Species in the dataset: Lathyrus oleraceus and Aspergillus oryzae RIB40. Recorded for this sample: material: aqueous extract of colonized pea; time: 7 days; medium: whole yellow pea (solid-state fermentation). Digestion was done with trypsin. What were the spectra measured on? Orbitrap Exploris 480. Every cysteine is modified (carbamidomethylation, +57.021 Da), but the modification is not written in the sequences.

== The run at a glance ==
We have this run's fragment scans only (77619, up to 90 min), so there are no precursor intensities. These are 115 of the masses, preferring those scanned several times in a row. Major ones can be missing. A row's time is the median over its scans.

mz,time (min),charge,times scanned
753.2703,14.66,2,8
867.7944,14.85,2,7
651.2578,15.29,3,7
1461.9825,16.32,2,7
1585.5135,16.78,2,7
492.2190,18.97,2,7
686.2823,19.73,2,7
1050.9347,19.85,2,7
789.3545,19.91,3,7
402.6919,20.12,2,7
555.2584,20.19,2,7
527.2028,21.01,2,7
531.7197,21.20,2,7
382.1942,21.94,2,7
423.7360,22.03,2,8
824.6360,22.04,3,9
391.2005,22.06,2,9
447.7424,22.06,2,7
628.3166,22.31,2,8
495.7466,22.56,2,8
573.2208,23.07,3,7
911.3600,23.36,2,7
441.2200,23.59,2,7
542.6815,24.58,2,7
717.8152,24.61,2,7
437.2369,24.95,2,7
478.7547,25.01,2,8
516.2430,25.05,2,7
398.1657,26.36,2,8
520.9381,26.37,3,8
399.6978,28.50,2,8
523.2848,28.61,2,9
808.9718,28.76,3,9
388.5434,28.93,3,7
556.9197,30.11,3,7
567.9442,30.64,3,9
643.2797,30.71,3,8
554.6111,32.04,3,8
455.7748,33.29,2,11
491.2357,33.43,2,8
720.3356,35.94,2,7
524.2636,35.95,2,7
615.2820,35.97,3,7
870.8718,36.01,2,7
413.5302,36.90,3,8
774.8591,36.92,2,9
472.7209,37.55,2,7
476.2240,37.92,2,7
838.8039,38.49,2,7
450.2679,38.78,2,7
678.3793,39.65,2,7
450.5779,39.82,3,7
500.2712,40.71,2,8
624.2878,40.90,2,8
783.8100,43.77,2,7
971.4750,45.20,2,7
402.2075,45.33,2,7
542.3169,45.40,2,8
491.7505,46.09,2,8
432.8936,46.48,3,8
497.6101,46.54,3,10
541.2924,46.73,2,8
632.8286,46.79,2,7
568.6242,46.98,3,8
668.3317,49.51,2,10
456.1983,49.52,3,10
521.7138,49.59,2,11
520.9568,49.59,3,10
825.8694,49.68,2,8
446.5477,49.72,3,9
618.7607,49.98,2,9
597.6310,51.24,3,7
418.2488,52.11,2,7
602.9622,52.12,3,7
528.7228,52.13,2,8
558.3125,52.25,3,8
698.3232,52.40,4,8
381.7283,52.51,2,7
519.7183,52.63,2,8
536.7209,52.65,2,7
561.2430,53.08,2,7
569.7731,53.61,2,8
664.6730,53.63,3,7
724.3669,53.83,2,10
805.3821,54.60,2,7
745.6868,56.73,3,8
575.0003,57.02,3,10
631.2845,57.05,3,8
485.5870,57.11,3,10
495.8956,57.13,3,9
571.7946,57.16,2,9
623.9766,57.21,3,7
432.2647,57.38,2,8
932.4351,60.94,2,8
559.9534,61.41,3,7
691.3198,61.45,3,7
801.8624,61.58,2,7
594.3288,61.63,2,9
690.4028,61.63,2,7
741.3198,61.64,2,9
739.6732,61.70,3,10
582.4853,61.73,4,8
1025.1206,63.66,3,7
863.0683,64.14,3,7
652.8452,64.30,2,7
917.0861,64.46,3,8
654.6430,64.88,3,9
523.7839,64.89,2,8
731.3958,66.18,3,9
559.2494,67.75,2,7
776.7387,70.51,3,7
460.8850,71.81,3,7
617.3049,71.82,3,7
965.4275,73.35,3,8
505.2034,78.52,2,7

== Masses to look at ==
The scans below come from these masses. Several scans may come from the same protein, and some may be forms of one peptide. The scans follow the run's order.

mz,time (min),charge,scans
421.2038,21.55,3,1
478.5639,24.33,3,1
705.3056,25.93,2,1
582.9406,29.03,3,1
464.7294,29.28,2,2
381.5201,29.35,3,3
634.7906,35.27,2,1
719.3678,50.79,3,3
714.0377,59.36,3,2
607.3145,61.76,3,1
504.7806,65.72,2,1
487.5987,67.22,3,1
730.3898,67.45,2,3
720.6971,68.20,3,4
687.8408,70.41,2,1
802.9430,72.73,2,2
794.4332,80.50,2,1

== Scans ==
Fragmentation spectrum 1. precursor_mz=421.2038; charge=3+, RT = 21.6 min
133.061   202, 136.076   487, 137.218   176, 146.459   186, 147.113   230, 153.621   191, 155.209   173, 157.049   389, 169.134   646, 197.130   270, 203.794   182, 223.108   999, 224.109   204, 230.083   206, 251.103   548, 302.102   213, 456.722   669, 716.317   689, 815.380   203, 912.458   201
Peaks accounted for: 147.113 (y(1) +K), 716.317 (y(6)), 815.380 (y(7) +V), 456.722 (y(8)++ +P), 251.103 (b(2) +SY), 223.108 (a(2)), 169.134 (internal-VP-CO), 197.130 (internal-VP), 136.076 (Imm-Y)
Candidate peptides: {"SYVPVNCGHTK": 0.99}
Source protein: 1-alkyl-2-acetylglycerophosphocholine esterase (AO090012000372, Q2UD03)

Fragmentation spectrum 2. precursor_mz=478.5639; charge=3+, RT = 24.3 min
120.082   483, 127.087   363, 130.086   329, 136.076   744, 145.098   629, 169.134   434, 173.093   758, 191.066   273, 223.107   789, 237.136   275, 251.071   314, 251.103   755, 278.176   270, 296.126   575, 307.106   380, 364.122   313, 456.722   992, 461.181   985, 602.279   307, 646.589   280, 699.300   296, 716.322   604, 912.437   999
Peaks accounted for: 602.279 (y(5)), 716.322 (y(6) +N), 912.437 (y(8) +PV), 456.722 (y(8)++), 173.093 (b(2) +AT), 130.086 (y(1)-NH3), 699.300 (y(6)-NH3), 145.098 (a(2)), 223.107 (internal-SY-CO), 251.103 (internal-SY), 136.076 (Imm-Y)
Candidate peptides: {"ATSYVPVNCGHTK": 0.90}
Source protein: 1-alkyl-2-acetylglycerophosphocholine esterase (AO090012000372, Q2UD03)

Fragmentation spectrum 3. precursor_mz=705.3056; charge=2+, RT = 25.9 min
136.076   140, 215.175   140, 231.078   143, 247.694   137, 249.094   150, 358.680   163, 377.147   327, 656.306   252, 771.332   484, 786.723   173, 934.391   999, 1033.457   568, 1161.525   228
Peaks accounted for: 656.306 (y(6)), 771.332 (y(7) +D), 934.391 (y(8) +Y), 1033.457 (y(9) +V), 1161.525 (y(10) +Q), 249.094 (b(2) +M[Oxidation]T), 377.147 (b(3) +Q), 231.078 (b(2)-H2O), 136.076 (Imm-Y)
Candidate peptides: {"M[Oxidation]TQVYDSSYSGR": 0.90}
Source protein: DNA, SC111 (AO090701000510, Q2U8A3)

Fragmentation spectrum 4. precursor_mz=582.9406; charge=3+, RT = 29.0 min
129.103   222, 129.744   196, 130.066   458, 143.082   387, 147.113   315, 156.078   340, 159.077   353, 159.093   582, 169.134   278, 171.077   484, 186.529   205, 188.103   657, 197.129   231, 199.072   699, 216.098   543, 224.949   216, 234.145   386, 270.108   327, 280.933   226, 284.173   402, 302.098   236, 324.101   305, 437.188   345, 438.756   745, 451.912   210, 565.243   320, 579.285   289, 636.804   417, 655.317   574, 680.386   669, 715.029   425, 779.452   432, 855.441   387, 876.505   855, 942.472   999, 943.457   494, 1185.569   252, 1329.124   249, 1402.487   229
Peaks accounted for: 147.113 (y(1) +K), 284.173 (y(2) +H), 655.317 (y(5) +NQE), 855.441 (y(7) +SI), 942.472 (y(8) +S), 1185.569 (y(10) +GW), 636.804 (y(11)++ +S), 216.098 (b(2) +NT), 129.103 (y(1)-H2O), 199.072 (b(2)-NH3), 188.103 (a(2)), 159.093 (Imm-W)
Candidate peptides: {"NTGTTSGWSSINQEHK": 0.99}
Source protein: DNA, SC111 (AO090701000510, Q2U8A3)

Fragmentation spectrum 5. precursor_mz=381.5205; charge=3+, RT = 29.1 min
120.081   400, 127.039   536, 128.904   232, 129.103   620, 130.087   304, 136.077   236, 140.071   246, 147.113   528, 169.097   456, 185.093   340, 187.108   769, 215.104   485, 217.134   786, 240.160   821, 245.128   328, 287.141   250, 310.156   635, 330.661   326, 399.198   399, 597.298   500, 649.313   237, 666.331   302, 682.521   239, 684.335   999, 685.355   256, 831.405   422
Peaks accounted for: 147.113 (y(1) +K), 399.198 (y(3) +HD), 597.298 (y(5) +PT), 684.335 (y(6) +S), 831.405 (y(7) +F), 310.156 (y(8)+++ +P), 215.104 (b(2) +VD), 129.103 (y(1)-H2O), 130.087 (y(1)-NH3), 666.331 (y(6)-H2O), 187.108 (a(2)), 185.093 (internal-SP), 217.134 (internal-PF-CO), 245.128 (internal-PF), 120.081 (Imm-F)
Candidate peptides: {"VDPFSPTHDK": 0.99}
Source protein: 1-alkyl-2-acetylglycerophosphocholine esterase (AO090012000372, Q2UD03)

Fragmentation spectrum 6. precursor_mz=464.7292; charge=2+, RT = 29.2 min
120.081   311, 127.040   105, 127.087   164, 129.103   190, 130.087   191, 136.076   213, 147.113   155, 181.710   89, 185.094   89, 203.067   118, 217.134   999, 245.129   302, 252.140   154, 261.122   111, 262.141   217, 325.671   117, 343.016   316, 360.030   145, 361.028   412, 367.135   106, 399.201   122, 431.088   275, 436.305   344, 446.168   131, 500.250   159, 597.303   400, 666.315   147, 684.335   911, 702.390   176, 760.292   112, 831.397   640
Compared with scan 5, the neutral mass is about 214.10 Da lighter. Recurring here: scan 5's y(1), y(3), y(5), y(6) and y(7).
Peaks accounted for: 147.113 (y(1) +K), 262.141 (y(2) +D), 399.201 (y(3) +H), 500.250 (y(4) +T), 597.303 (y(5) +P), 684.335 (y(6) +S), 831.397 (y(7) +F), 245.129 (b(2) +PF), 129.103 (y(1)-H2O), 130.087 (y(1)-NH3), 666.315 (y(6)-H2O), 217.134 (a(2)), 185.094 (internal-SP), 120.081 (Imm-F)
Candidate peptides: {"PFSPTHDK": 0.99}
Source protein: 1-alkyl-2-acetylglycerophosphocholine esterase (AO090012000372, Q2UD03)

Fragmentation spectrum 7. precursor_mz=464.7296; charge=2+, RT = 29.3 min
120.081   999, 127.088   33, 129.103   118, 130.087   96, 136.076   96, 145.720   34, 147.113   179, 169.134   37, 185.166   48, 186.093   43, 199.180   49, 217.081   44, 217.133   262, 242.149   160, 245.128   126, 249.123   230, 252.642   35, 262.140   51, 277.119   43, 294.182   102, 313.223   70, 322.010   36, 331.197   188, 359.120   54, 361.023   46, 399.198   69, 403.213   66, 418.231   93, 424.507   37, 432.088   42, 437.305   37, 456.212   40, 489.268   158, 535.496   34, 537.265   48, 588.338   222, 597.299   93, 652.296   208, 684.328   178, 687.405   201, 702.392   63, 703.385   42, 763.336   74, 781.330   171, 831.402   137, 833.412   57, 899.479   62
The same precursor as scan 6 and at about the same time. Recurring here: that scan's b(2), y(1), y(2), y(3), y(5), y(6) and y(7).
Peaks accounted for: 147.113 (y(1) +K), 262.140 (y(2) +D), 399.198 (y(3) +H), 597.299 (y(5) +PT), 684.328 (y(6) +S), 831.402 (y(7) +F), 245.128 (b(2) +PF), 129.103 (y(1)-H2O), 130.087 (y(1)-NH3), 217.133 (a(2)), 456.212 (parent-NH3++), 120.081 (Imm-F)
Candidate peptides: {"PFSPTHDK": 0.99}
Source protein: 1-alkyl-2-acetylglycerophosphocholine esterase (AO090012000372, Q2UD03)

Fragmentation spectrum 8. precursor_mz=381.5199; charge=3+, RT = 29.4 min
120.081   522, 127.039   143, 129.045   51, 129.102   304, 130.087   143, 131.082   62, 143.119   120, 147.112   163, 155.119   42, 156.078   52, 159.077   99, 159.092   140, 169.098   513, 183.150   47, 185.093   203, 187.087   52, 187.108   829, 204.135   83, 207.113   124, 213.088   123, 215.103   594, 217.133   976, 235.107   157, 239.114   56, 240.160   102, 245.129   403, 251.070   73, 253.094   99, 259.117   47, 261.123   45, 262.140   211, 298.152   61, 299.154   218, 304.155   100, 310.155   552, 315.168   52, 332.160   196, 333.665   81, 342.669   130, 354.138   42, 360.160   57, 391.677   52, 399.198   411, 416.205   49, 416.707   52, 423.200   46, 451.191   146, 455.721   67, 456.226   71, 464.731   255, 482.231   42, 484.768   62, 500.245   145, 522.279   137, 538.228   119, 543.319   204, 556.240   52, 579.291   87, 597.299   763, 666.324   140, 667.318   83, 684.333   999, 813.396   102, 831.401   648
The same precursor as scan 5 and at about the same time. The peaks in common include scan 5's b(2), y(1), y(3), y(5), y(6), y(7) and y(8)+++.
Peaks accounted for: 147.112 (y(1) +K), 262.140 (y(2) +D), 399.198 (y(3) +H), 500.245 (y(4) +T), 597.299 (y(5) +P), 299.154 (y(5)++), 684.333 (y(6) +S), 342.669 (y(6)++), 831.401 (y(7) +F), 416.205 (y(7)++), 464.731 (y(8)++ +P), 310.155 (y(8)+++), 215.103 (b(2) +VD), 129.102 (y(1)-H2O), 130.087 (y(1)-NH3), 579.291 (y(5)-H2O), 666.324 (y(6)-H2O), 333.665 (y(6)-H2O++), 813.396 (y(7)-H2O), 455.721 (y(8)-H2O++), 187.108 (a(2)), 185.093 (internal-SP), 207.113 (internal-FS-CO), 213.088 (internal-DP), 217.133 (internal-PF-CO), 235.107 (internal-FS), 239.114 (internal-TH), 245.129 (internal-PF), 253.094 (internal-HD), 332.160 (internal-PFS), 354.138 (internal-THD), 423.200 (internal-SPTH), 451.191 (internal-PTHD), 667.318 (internal-PFSPTH), 120.081 (Imm-F), 416.707 (y(7)++ M+1), 456.226 (y(8)-H2O++ M+1)
Candidate peptides: {"VDPFSPTHDK": 0.99}
Source protein: 1-alkyl-2-acetylglycerophosphocholine esterase (AO090012000372, Q2UD03)

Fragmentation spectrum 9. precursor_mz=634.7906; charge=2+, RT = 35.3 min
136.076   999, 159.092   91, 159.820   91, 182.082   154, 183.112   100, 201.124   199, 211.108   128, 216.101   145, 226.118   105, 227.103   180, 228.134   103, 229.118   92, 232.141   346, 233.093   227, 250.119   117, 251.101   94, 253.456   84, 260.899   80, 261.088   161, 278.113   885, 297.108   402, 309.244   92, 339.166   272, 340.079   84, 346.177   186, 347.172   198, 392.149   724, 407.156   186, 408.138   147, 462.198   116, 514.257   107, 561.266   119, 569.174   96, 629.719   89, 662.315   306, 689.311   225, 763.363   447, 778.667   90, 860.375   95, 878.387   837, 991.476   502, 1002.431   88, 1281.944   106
Peaks accounted for: 232.141 (y(2) +GR), 347.172 (y(3) +D), 462.198 (y(4) +D), 561.266 (y(5) +V), 662.315 (y(6) +T), 763.363 (y(7) +T), 878.387 (y(8) +D), 991.476 (y(9) +I), 278.113 (b(2) +YN), 860.375 (y(8)-H2O), 261.088 (b(2)-NH3), 250.119 (a(2)), 183.112 (internal-TV-H2O), 201.124 (internal-TV), 228.134 (internal-NI), 229.118 (internal-ID), 136.076 (Imm-Y)
Candidate peptides: {"YNIDTTVDDGR": 0.99}
Source protein: DNA, SC111 (AO090701000510, Q2U8A3)

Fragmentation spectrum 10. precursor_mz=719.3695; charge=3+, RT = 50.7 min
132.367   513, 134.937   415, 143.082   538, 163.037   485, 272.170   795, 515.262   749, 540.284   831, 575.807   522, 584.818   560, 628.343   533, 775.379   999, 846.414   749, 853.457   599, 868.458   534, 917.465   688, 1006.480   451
Peaks accounted for: 272.170 (y(2) +PR), 515.262 (y(4) +NE), 628.343 (y(5) +L), 775.379 (y(6) +M[Oxidation]), 846.414 (y(7) +A), 917.465 (y(8) +A), 868.458 (b(9)), 584.818 (b(13)++), 853.457 (y(8)-CH4SO), 540.284 (b(12)-H2O++), 575.807 (b(13)-H2O++), 143.082 (internal-AA)
Candidate peptides: {"VAIVGHSFGGATAAAAM[Oxidation]LNEPR": 0.90}
Source protein: 1-alkyl-2-acetylglycerophosphocholine esterase (AO090012000372, Q2UD03)

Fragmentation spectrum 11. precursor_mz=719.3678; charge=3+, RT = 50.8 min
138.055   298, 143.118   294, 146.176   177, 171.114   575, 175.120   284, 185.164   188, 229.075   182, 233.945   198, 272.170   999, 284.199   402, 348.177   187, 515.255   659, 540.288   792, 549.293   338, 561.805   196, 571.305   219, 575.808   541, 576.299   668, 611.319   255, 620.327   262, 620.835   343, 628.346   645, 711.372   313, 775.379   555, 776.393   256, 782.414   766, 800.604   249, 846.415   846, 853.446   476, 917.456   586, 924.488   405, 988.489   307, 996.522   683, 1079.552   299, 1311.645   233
Same precursor as scan 10 and at about the same time. Shared peaks include scan 10's y(2), y(4), y(5), y(6), y(7) and y(8).
Peaks accounted for: 175.120 (y(1) +R), 272.170 (y(2) +P), 515.255 (y(4) +NE), 628.346 (y(5) +L), 775.379 (y(6) +M[Oxidation]), 846.415 (y(7) +A), 917.456 (y(8) +A), 988.489 (y(9) +A), 171.114 (b(2) +VA), 284.199 (b(3) +I), 996.522 (b(11)), 549.293 (b(12)++ +T), 620.327 (b(14)++ +AA), 611.319 (y(5)-NH3), 782.414 (y(7)-CH4SO), 924.488 (y(9)-CH4SO), 1079.552 (b(12)-H2O), 540.288 (b(12)-H2O++), 575.808 (b(13)-H2O++), 143.118 (a(2))
Candidate peptides: {"VAIVGHSFGGATAAAAM[Oxidation]LNEPR": 0.99}
Source protein: 1-alkyl-2-acetylglycerophosphocholine esterase (AO090012000372, Q2UD03)

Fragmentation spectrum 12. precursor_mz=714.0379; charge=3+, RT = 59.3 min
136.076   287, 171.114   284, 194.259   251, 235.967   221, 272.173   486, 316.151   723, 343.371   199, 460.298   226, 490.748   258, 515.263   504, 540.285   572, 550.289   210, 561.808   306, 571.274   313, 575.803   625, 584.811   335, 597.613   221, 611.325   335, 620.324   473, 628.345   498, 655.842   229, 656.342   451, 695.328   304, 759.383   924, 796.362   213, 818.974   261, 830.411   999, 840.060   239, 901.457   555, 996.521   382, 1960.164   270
Compared with scan 11, the neutral mass is about 15.99 Da lighter. Recurring here: scan 11's b(2), b(11), b(14)++, y(2), y(4) and y(5). Moved by the same mass: that scan's y(6) to 759.383, y(7) to 830.411, y(8) to 901.457.
Peaks accounted for: 272.173 (y(2) +PR), 515.263 (y(4) +NE), 628.345 (y(5) +L), 759.383 (y(6) +M), 830.411 (y(7) +A), 901.457 (y(8) +A), 171.114 (b(2) +VA), 996.521 (b(11)), 584.811 (b(13)++ +TA), 620.324 (b(14)++ +A), 655.842 (b(15)++ +A), 611.325 (y(5)-NH3), 540.285 (b(12)-H2O++), 575.803 (b(13)-H2O++)
Candidate peptides: {"VAIVGHSFGGATAAAAMLNEPR": 0.90}
Source protein: 1-alkyl-2-acetylglycerophosphocholine esterase (AO090012000372, Q2UD03)

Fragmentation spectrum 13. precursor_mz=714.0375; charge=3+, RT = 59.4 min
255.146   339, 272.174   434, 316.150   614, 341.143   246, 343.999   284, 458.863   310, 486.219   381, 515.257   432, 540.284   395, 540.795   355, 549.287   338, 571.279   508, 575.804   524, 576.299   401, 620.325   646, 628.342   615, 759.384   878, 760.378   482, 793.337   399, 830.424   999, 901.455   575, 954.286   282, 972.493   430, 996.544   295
Same precursor as scan 12 and at about the same time. Recurring here: scan 12's b(11), b(14)++, y(2), y(4), y(5), y(6), y(7) and y(8).
Peaks accounted for: 272.174 (y(2) +PR), 515.257 (y(4) +NE), 628.342 (y(5) +L), 759.384 (y(6) +M), 830.424 (y(7) +A), 901.455 (y(8) +A), 972.493 (y(9) +A), 996.544 (b(11)), 549.287 (b(12)++ +T), 620.325 (b(14)++ +AA), 255.146 (y(2)-NH3), 540.284 (b(12)-H2O++), 575.804 (b(13)-H2O++), 341.143 (internal-NEP)
Candidate peptides: {"VAIVGHSFGGATAAAAMLNEPR": 0.90}
Source protein: 1-alkyl-2-acetylglycerophosphocholine esterase (AO090012000372, Q2UD03)

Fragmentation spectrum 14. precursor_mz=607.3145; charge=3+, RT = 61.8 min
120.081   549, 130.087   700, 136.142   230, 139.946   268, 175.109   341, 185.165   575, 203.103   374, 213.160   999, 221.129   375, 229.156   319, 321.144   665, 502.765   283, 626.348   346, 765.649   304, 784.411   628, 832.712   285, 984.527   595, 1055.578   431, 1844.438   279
Peaks accounted for: 626.348 (y(5)), 784.411 (y(7) +SA), 984.527 (y(9) +TV), 203.103 (b(2) +TT), 130.087 (y(1)-NH3), 175.109 (a(2)), 120.081 (Imm-F)
Candidate peptides: {"TTTFSNLATVSAGVWHK": 0.90}
Source protein: DNA, SC111 (AO090701000510, Q2U8A3)

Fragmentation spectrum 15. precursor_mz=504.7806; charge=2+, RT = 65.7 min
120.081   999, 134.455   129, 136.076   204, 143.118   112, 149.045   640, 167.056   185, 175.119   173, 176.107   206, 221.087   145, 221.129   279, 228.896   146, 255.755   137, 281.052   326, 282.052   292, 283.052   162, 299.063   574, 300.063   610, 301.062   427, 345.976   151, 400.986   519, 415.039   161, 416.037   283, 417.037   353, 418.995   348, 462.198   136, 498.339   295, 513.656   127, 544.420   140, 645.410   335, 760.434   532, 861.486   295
Peaks accounted for: 175.119 (y(1) +R), 498.339 (y(4) +PLI), 645.410 (y(5) +F), 760.434 (y(6) +D), 861.486 (y(7) +T), 221.129 (a(2)), 120.081 (Imm-F)
Candidate peptides: {"FTDFPLIR": 0.99}
Source protein: 1-alkyl-2-acetylglycerophosphocholine esterase (AO090012000372, Q2UD03)

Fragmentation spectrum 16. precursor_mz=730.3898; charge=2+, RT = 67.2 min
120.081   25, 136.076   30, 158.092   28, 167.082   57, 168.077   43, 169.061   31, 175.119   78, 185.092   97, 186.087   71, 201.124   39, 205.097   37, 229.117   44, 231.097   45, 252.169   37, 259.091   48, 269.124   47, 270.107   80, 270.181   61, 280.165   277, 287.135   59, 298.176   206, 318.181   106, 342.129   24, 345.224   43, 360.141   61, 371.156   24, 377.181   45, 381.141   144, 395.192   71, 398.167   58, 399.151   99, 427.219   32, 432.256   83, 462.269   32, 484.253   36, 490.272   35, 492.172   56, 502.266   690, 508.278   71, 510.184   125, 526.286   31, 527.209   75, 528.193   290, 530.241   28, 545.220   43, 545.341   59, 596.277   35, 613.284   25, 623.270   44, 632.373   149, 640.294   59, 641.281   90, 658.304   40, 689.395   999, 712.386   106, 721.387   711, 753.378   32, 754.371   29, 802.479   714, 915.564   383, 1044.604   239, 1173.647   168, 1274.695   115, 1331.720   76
Peaks accounted for: 175.119 (y(1) +R), 345.224 (y(3) +GL), 432.256 (y(4) +S), 545.341 (y(5) +L), 632.373 (y(6) +S), 689.395 (y(7) +G), 802.479 (y(8) +L), 915.564 (y(9) +L), 1044.604 (y(10) +E), 1173.647 (y(11) +E), 1274.695 (y(12) +T), 1331.720 (y(13) +G), 186.087 (b(2) +QG), 287.135 (b(3) +T), 545.220 (b(5) +EE), 658.304 (b(6) +L), 168.077 (b(2)-H2O), 169.061 (b(2)-NH3), 269.124 (b(3)-H2O), 270.107 (b(3)-NH3), 398.167 (b(4)-H2O), 399.151 (b(4)-NH3), 527.209 (b(5)-H2O), 528.193 (b(5)-NH3), 640.294 (b(6)-H2O), 641.281 (b(6)-NH3), 753.378 (b(7)-H2O), 158.092 (a(2)), 721.387 (parent-H2O++), 201.124 (internal-SL), 231.097 (internal-TE), 259.091 (internal-EE), 342.129 (internal-TEE-H2O), 360.141 (internal-TEE)
Candidate peptides: {"QGTEELLGSLSGLR": 0.99}
Source protein: 1-alkyl-2-acetylglycerophosphocholine esterase (AO090012000372, Q2UD03)

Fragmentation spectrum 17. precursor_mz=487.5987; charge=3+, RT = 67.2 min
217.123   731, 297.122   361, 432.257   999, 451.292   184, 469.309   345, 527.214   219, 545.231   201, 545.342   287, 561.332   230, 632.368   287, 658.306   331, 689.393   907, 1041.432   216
Peaks accounted for: 432.257 (y(4)), 545.342 (y(5) +L), 632.368 (y(6) +S), 689.393 (y(7) +G), 658.306 (b(6)), 527.214 (b(5)-H2O)
Candidate peptides: {"QGTEELLGSLSGLR via the M+1 peak": 0.90}
Source protein: 1-alkyl-2-acetylglycerophosphocholine esterase (AO090012000372, Q2UD03)

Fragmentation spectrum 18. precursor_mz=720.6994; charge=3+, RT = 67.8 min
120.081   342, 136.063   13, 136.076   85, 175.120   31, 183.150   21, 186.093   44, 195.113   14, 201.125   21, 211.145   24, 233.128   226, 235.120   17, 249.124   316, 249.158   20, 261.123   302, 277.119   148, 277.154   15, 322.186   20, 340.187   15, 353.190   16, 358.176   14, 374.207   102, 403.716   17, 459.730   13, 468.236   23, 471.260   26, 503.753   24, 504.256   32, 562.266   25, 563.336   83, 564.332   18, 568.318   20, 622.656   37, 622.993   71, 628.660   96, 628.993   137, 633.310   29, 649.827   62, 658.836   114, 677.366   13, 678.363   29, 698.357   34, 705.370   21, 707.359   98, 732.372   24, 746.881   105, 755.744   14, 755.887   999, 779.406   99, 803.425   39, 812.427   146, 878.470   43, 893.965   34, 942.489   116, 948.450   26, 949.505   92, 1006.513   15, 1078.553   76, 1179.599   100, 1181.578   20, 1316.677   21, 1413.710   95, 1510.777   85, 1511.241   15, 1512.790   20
Peaks accounted for: 175.120 (y(1) +R), 322.186 (y(2) +F), 563.336 (y(4) +QL), 678.363 (y(5) +D), 779.406 (y(6) +T), 878.470 (y(7) +V), 949.505 (y(8) +A), 1078.553 (y(9) +E), 1179.599 (y(10) +T), 1316.677 (y(11) +H), 658.836 (y(11)++), 1413.710 (y(12) +P), 707.359 (y(12)++), 1510.777 (y(13) +P), 755.887 (y(13)++), 812.427 (y(14)++ +L), 893.965 (y(15)++ +Y), 942.489 (y(16)++ +P), 628.660 (y(16)+++), 277.119 (b(2) +FE), 649.827 (y(11)-H2O++), 698.357 (y(12)-H2O++), 746.881 (y(13)-H2O++), 803.425 (y(14)-H2O++), 249.124 (a(2)), 183.150 (internal-LP-CO), 195.113 (internal-PP), 201.125 (internal-VT), 211.145 (internal-LP), 233.128 (internal-PY-CO), 235.120 (internal-PH), 249.158 (internal-YL-CO), 261.123 (internal-PY), 277.154 (internal-YL), 374.207 (internal-PYL), 471.260 (internal-PYLP), 562.266 (internal-PPHTE), 705.370 (internal-PYLPPH), 120.081 (Imm-F), 136.076 (Imm-Y), 628.993 (y(16)+++ M+1)
Candidate peptides: {"FEPYLPPHTEAVTDQLFR": 0.99}
Source protein: 1-alkyl-2-acetylglycerophosphocholine esterase (AO090012000372, Q2UD03)

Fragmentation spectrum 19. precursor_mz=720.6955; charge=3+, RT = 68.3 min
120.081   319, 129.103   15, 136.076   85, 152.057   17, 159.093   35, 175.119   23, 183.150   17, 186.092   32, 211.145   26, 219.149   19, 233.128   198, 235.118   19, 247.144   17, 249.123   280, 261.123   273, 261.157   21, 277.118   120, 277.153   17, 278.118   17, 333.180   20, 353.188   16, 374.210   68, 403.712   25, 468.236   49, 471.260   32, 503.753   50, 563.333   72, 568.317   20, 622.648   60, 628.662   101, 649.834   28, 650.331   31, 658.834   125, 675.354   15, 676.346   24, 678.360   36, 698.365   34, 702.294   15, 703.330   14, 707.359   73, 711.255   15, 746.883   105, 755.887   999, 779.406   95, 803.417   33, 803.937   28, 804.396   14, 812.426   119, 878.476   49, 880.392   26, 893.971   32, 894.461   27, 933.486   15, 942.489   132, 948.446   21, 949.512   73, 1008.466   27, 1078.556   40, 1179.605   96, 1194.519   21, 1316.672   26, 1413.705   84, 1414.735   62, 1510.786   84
The same precursor as scan 18 and at about the same time. The peaks in common include that scan's y(12), y(12)++, y(13), y(13)++, y(14)++, y(15)++, y(16)++ and y(16)+++.
Peaks accounted for: 175.119 (y(1) +R), 563.333 (y(4) +QLF), 678.360 (y(5) +D), 779.406 (y(6) +T), 878.476 (y(7) +V), 949.512 (y(8) +A), 1078.556 (y(9) +E), 1179.605 (y(10) +T), 1316.672 (y(11) +H), 658.834 (y(11)++), 1413.705 (y(12) +P), 707.359 (y(12)++), 1510.786 (y(13) +P), 755.887 (y(13)++), 812.426 (y(14)++ +L), 893.971 (y(15)++ +Y), 942.489 (y(16)++ +P), 628.662 (y(16)+++), 277.118 (b(2) +FE), 649.834 (y(11)-H2O++), 698.365 (y(12)-H2O++), 746.883 (y(13)-H2O++), 803.417 (y(14)-H2O++), 933.486 (y(16)-H2O++), 249.123 (a(2)), 183.150 (internal-LP-CO), 211.145 (internal-LP), 233.128 (internal-PY-CO), 235.118 (internal-PH), 261.123 (internal-PY), 277.153 (internal-YL), 374.210 (internal-PYL), 471.260 (internal-PYLP), 568.317 (internal-PYLPP), 120.081 (Imm-F), 136.076 (Imm-Y), 650.331 (y(11)-H2O++ M+1)
Candidate peptides: {"FEPYLPPHTEAVTDQLFR": 0.99}
Source protein: 1-alkyl-2-acetylglycerophosphocholine esterase (AO090012000372, Q2UD03)

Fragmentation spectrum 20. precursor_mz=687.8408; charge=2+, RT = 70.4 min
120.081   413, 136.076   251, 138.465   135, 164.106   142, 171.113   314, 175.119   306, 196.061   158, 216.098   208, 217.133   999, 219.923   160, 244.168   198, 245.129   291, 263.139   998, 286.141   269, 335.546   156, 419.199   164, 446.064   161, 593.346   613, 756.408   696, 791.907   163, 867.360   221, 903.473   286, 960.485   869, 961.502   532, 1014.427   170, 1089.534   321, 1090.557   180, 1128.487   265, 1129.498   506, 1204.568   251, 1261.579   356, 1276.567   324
Peaks accounted for: 175.119 (y(1) +R), 593.346 (y(5)), 756.408 (y(6) +Y), 903.473 (y(7) +F), 960.485 (y(8) +G), 1089.534 (y(9) +E), 1204.568 (y(10) +D), 1261.579 (y(11) +G), 171.113 (b(2) +LG), 286.141 (b(3) +D), 120.081 (Imm-F), 136.076 (Imm-Y)
Candidate peptides: {"LGDEGFYGFTLR": 0.99}
Source protein: DNA, SC111 (AO090701000510, Q2U8A3)

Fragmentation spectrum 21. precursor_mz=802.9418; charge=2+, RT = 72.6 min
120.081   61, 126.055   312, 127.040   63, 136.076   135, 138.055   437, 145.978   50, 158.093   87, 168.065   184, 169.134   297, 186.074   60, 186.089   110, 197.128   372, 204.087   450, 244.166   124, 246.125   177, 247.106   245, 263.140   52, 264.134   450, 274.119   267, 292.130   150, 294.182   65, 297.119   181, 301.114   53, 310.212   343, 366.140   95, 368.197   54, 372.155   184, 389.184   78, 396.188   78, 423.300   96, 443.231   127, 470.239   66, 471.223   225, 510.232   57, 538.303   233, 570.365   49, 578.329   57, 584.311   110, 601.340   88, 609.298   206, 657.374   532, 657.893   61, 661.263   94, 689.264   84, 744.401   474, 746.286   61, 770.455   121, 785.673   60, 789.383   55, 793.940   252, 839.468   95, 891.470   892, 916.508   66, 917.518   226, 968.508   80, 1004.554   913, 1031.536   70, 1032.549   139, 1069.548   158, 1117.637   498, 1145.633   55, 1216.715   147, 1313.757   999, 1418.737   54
Peaks accounted for: 657.374 (y(7)), 744.401 (y(8) +S), 891.470 (y(9) +F), 1004.554 (y(10) +I), 1117.637 (y(11) +I), 1216.715 (y(12) +V), 1313.757 (y(13) +P), 292.130 (b(2) +QY), 389.184 (b(3) +P), 601.340 (b(5) +VI), 158.093 (y(1)-NH3), 274.119 (b(2)-H2O), 372.155 (b(3)-NH3), 470.239 (b(4)-H2O), 471.223 (b(4)-NH3), 584.311 (b(5)-NH3), 264.134 (a(2)), 793.940 (parent-H2O++), 169.134 (internal-PV-CO), 197.128 (internal-PV), 310.212 (internal-PVI), 423.300 (internal-PVII), 570.365 (internal-PVIIF), 120.081 (Imm-F), 136.076 (Imm-Y)
Candidate peptides: {"QYPVIIFSPGLGASR": 0.99}
Source protein: 1-alkyl-2-acetylglycerophosphocholine esterase (AO090012000372, Q2UD03)

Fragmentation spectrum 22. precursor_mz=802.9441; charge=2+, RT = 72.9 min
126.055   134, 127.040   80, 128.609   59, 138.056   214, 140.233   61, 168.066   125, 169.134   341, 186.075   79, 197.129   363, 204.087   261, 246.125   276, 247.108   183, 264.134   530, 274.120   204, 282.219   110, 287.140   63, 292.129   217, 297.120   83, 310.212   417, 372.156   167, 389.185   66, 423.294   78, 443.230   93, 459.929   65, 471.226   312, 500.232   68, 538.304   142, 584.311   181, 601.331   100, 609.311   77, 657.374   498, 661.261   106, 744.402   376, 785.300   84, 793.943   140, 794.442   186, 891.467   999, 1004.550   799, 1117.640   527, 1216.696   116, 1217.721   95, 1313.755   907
Same precursor as scan 21 and at about the same time. Recurring here: scan 21's b(5), y(7), y(8), y(9), y(10), y(11), y(12) and y(13).
Peaks accounted for: 657.374 (y(7)), 744.402 (y(8) +S), 891.467 (y(9) +F), 1004.550 (y(10) +I), 1117.640 (y(11) +I), 1216.696 (y(12) +V), 1313.755 (y(13) +P), 292.129 (b(2) +QY), 389.185 (b(3) +P), 601.331 (b(5) +VI), 274.120 (b(2)-H2O), 372.156 (b(3)-NH3), 471.226 (b(4)-NH3), 584.311 (b(5)-NH3), 264.134 (a(2)), 793.943 (parent-H2O++), 794.442 (parent-NH3++), 169.134 (internal-PV-CO), 197.129 (internal-PV), 310.212 (internal-PVI), 423.294 (internal-PVII)
Candidate peptides: {"QYPVIIFSPGLGASR": 0.99}
Source protein: 1-alkyl-2-acetylglycerophosphocholine esterase (AO090012000372, Q2UD03)

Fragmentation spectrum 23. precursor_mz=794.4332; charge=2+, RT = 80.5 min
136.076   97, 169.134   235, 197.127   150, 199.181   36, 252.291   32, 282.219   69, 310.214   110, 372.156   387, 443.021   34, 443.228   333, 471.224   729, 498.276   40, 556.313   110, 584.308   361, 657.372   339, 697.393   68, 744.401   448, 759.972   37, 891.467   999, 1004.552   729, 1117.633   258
Compared with scan 21, this peptide measures about 17.02 Da lighter. Recurring here: that scan's y(7), y(8), y(9), y(10) and y(11). Moved by the same mass: that scan's b(5) to 584.308.
Peaks accounted for: 657.372 (y(7)), 744.401 (y(8) +S), 891.467 (y(9) +F), 1004.552 (y(10) +I), 1117.633 (y(11) +I), 372.156 (b(3) +[Gln->pyro-Glu]-QYP), 471.224 (b(4) +V), 584.308 (b(5) +I), 697.393 (b(6) +I), 443.228 (a(4)), 556.313 (a(5)), 169.134 (internal-PV-CO), 197.127 (internal-PV), 310.214 (internal-PVI), 136.076 (Imm-Y)
Candidate peptides: {"[Gln->pyro-Glu]-QYPVIIFSPGLGASR": 0.90}
Source protein: 1-alkyl-2-acetylglycerophosphocholine esterase (AO090012000372, Q2UD03)

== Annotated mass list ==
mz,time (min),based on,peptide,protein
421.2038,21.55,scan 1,SYVPVNCGHTK,1-alkyl-2-acetylglycerophosphocholine esterase (Q2UD03)
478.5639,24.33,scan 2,ATSYVPVNCGHTK,1-alkyl-2-acetylglycerophosphocholine esterase (Q2UD03)
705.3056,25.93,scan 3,M[Oxidation]TQVYDSSYSGR,"DNA, SC111 (Q2U8A3)"
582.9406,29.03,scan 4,NTGTTSGWSSINQEHK,"DNA, SC111 (Q2U8A3)"
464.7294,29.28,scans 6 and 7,PFSPTHDK,1-alkyl-2-acetylglycerophosphocholine esterase (Q2UD03)
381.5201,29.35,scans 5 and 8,VDPFSPTHDK,1-alkyl-2-acetylglycerophosphocholine esterase (Q2UD03)
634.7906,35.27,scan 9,YNIDTTVDDGR,"DNA, SC111 (Q2U8A3)"
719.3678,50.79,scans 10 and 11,VAIVGHSFGGATAAAAM[Oxidation]LNEPR,1-alkyl-2-acetylglycerophosphocholine esterase (Q2UD03)
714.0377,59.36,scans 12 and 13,VAIVGHSFGGATAAAAMLNEPR,1-alkyl-2-acetylglycerophosphocholine esterase (Q2UD03)
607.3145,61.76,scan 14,TTTFSNLATVSAGVWHK,"DNA, SC111 (Q2U8A3)"
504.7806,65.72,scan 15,FTDFPLIR,1-alkyl-2-acetylglycerophosphocholine esterase (Q2UD03)
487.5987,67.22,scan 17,QGTEELLGSLSGLR via the M+1 peak,1-alkyl-2-acetylglycerophosphocholine esterase (Q2UD03)
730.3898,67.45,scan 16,QGTEELLGSLSGLR,1-alkyl-2-acetylglycerophosphocholine esterase (Q2UD03)
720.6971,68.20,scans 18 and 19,FEPYLPPHTEAVTDQLFR,1-alkyl-2-acetylglycerophosphocholine esterase (Q2UD03)
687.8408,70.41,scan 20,LGDEGFYGFTLR,"DNA, SC111 (Q2U8A3)"
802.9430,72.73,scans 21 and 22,QYPVIIFSPGLGASR,1-alkyl-2-acetylglycerophosphocholine esterase (Q2UD03)
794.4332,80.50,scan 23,[Gln->pyro-Glu]-QYPVIIFSPGLGASR,1-alkyl-2-acetylglycerophosphocholine esterase (Q2UD03)

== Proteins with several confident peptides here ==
- Scans 1, 2, 5, 6, 7, 8, 10, 11, 12, 13, 15, 16, 17, 18, 19, 21, 22 and 23: 9 peptides of 1-alkyl-2-acetylglycerophosphocholine esterase (AO090012000372, Q2UD03). These scans cover residues 62-71, 76-106, 136-150, 234-255, 319-326 and 337-350 of its 389 residues.
- Scans 3, 4, 9, 14 and 20: 5 peptides of DNA, SC111 (AO090701000510, Q2U8A3). These scans cover residues 26-41, 60-71, 84-95, 152-168 and 196-206 of its 253 residues.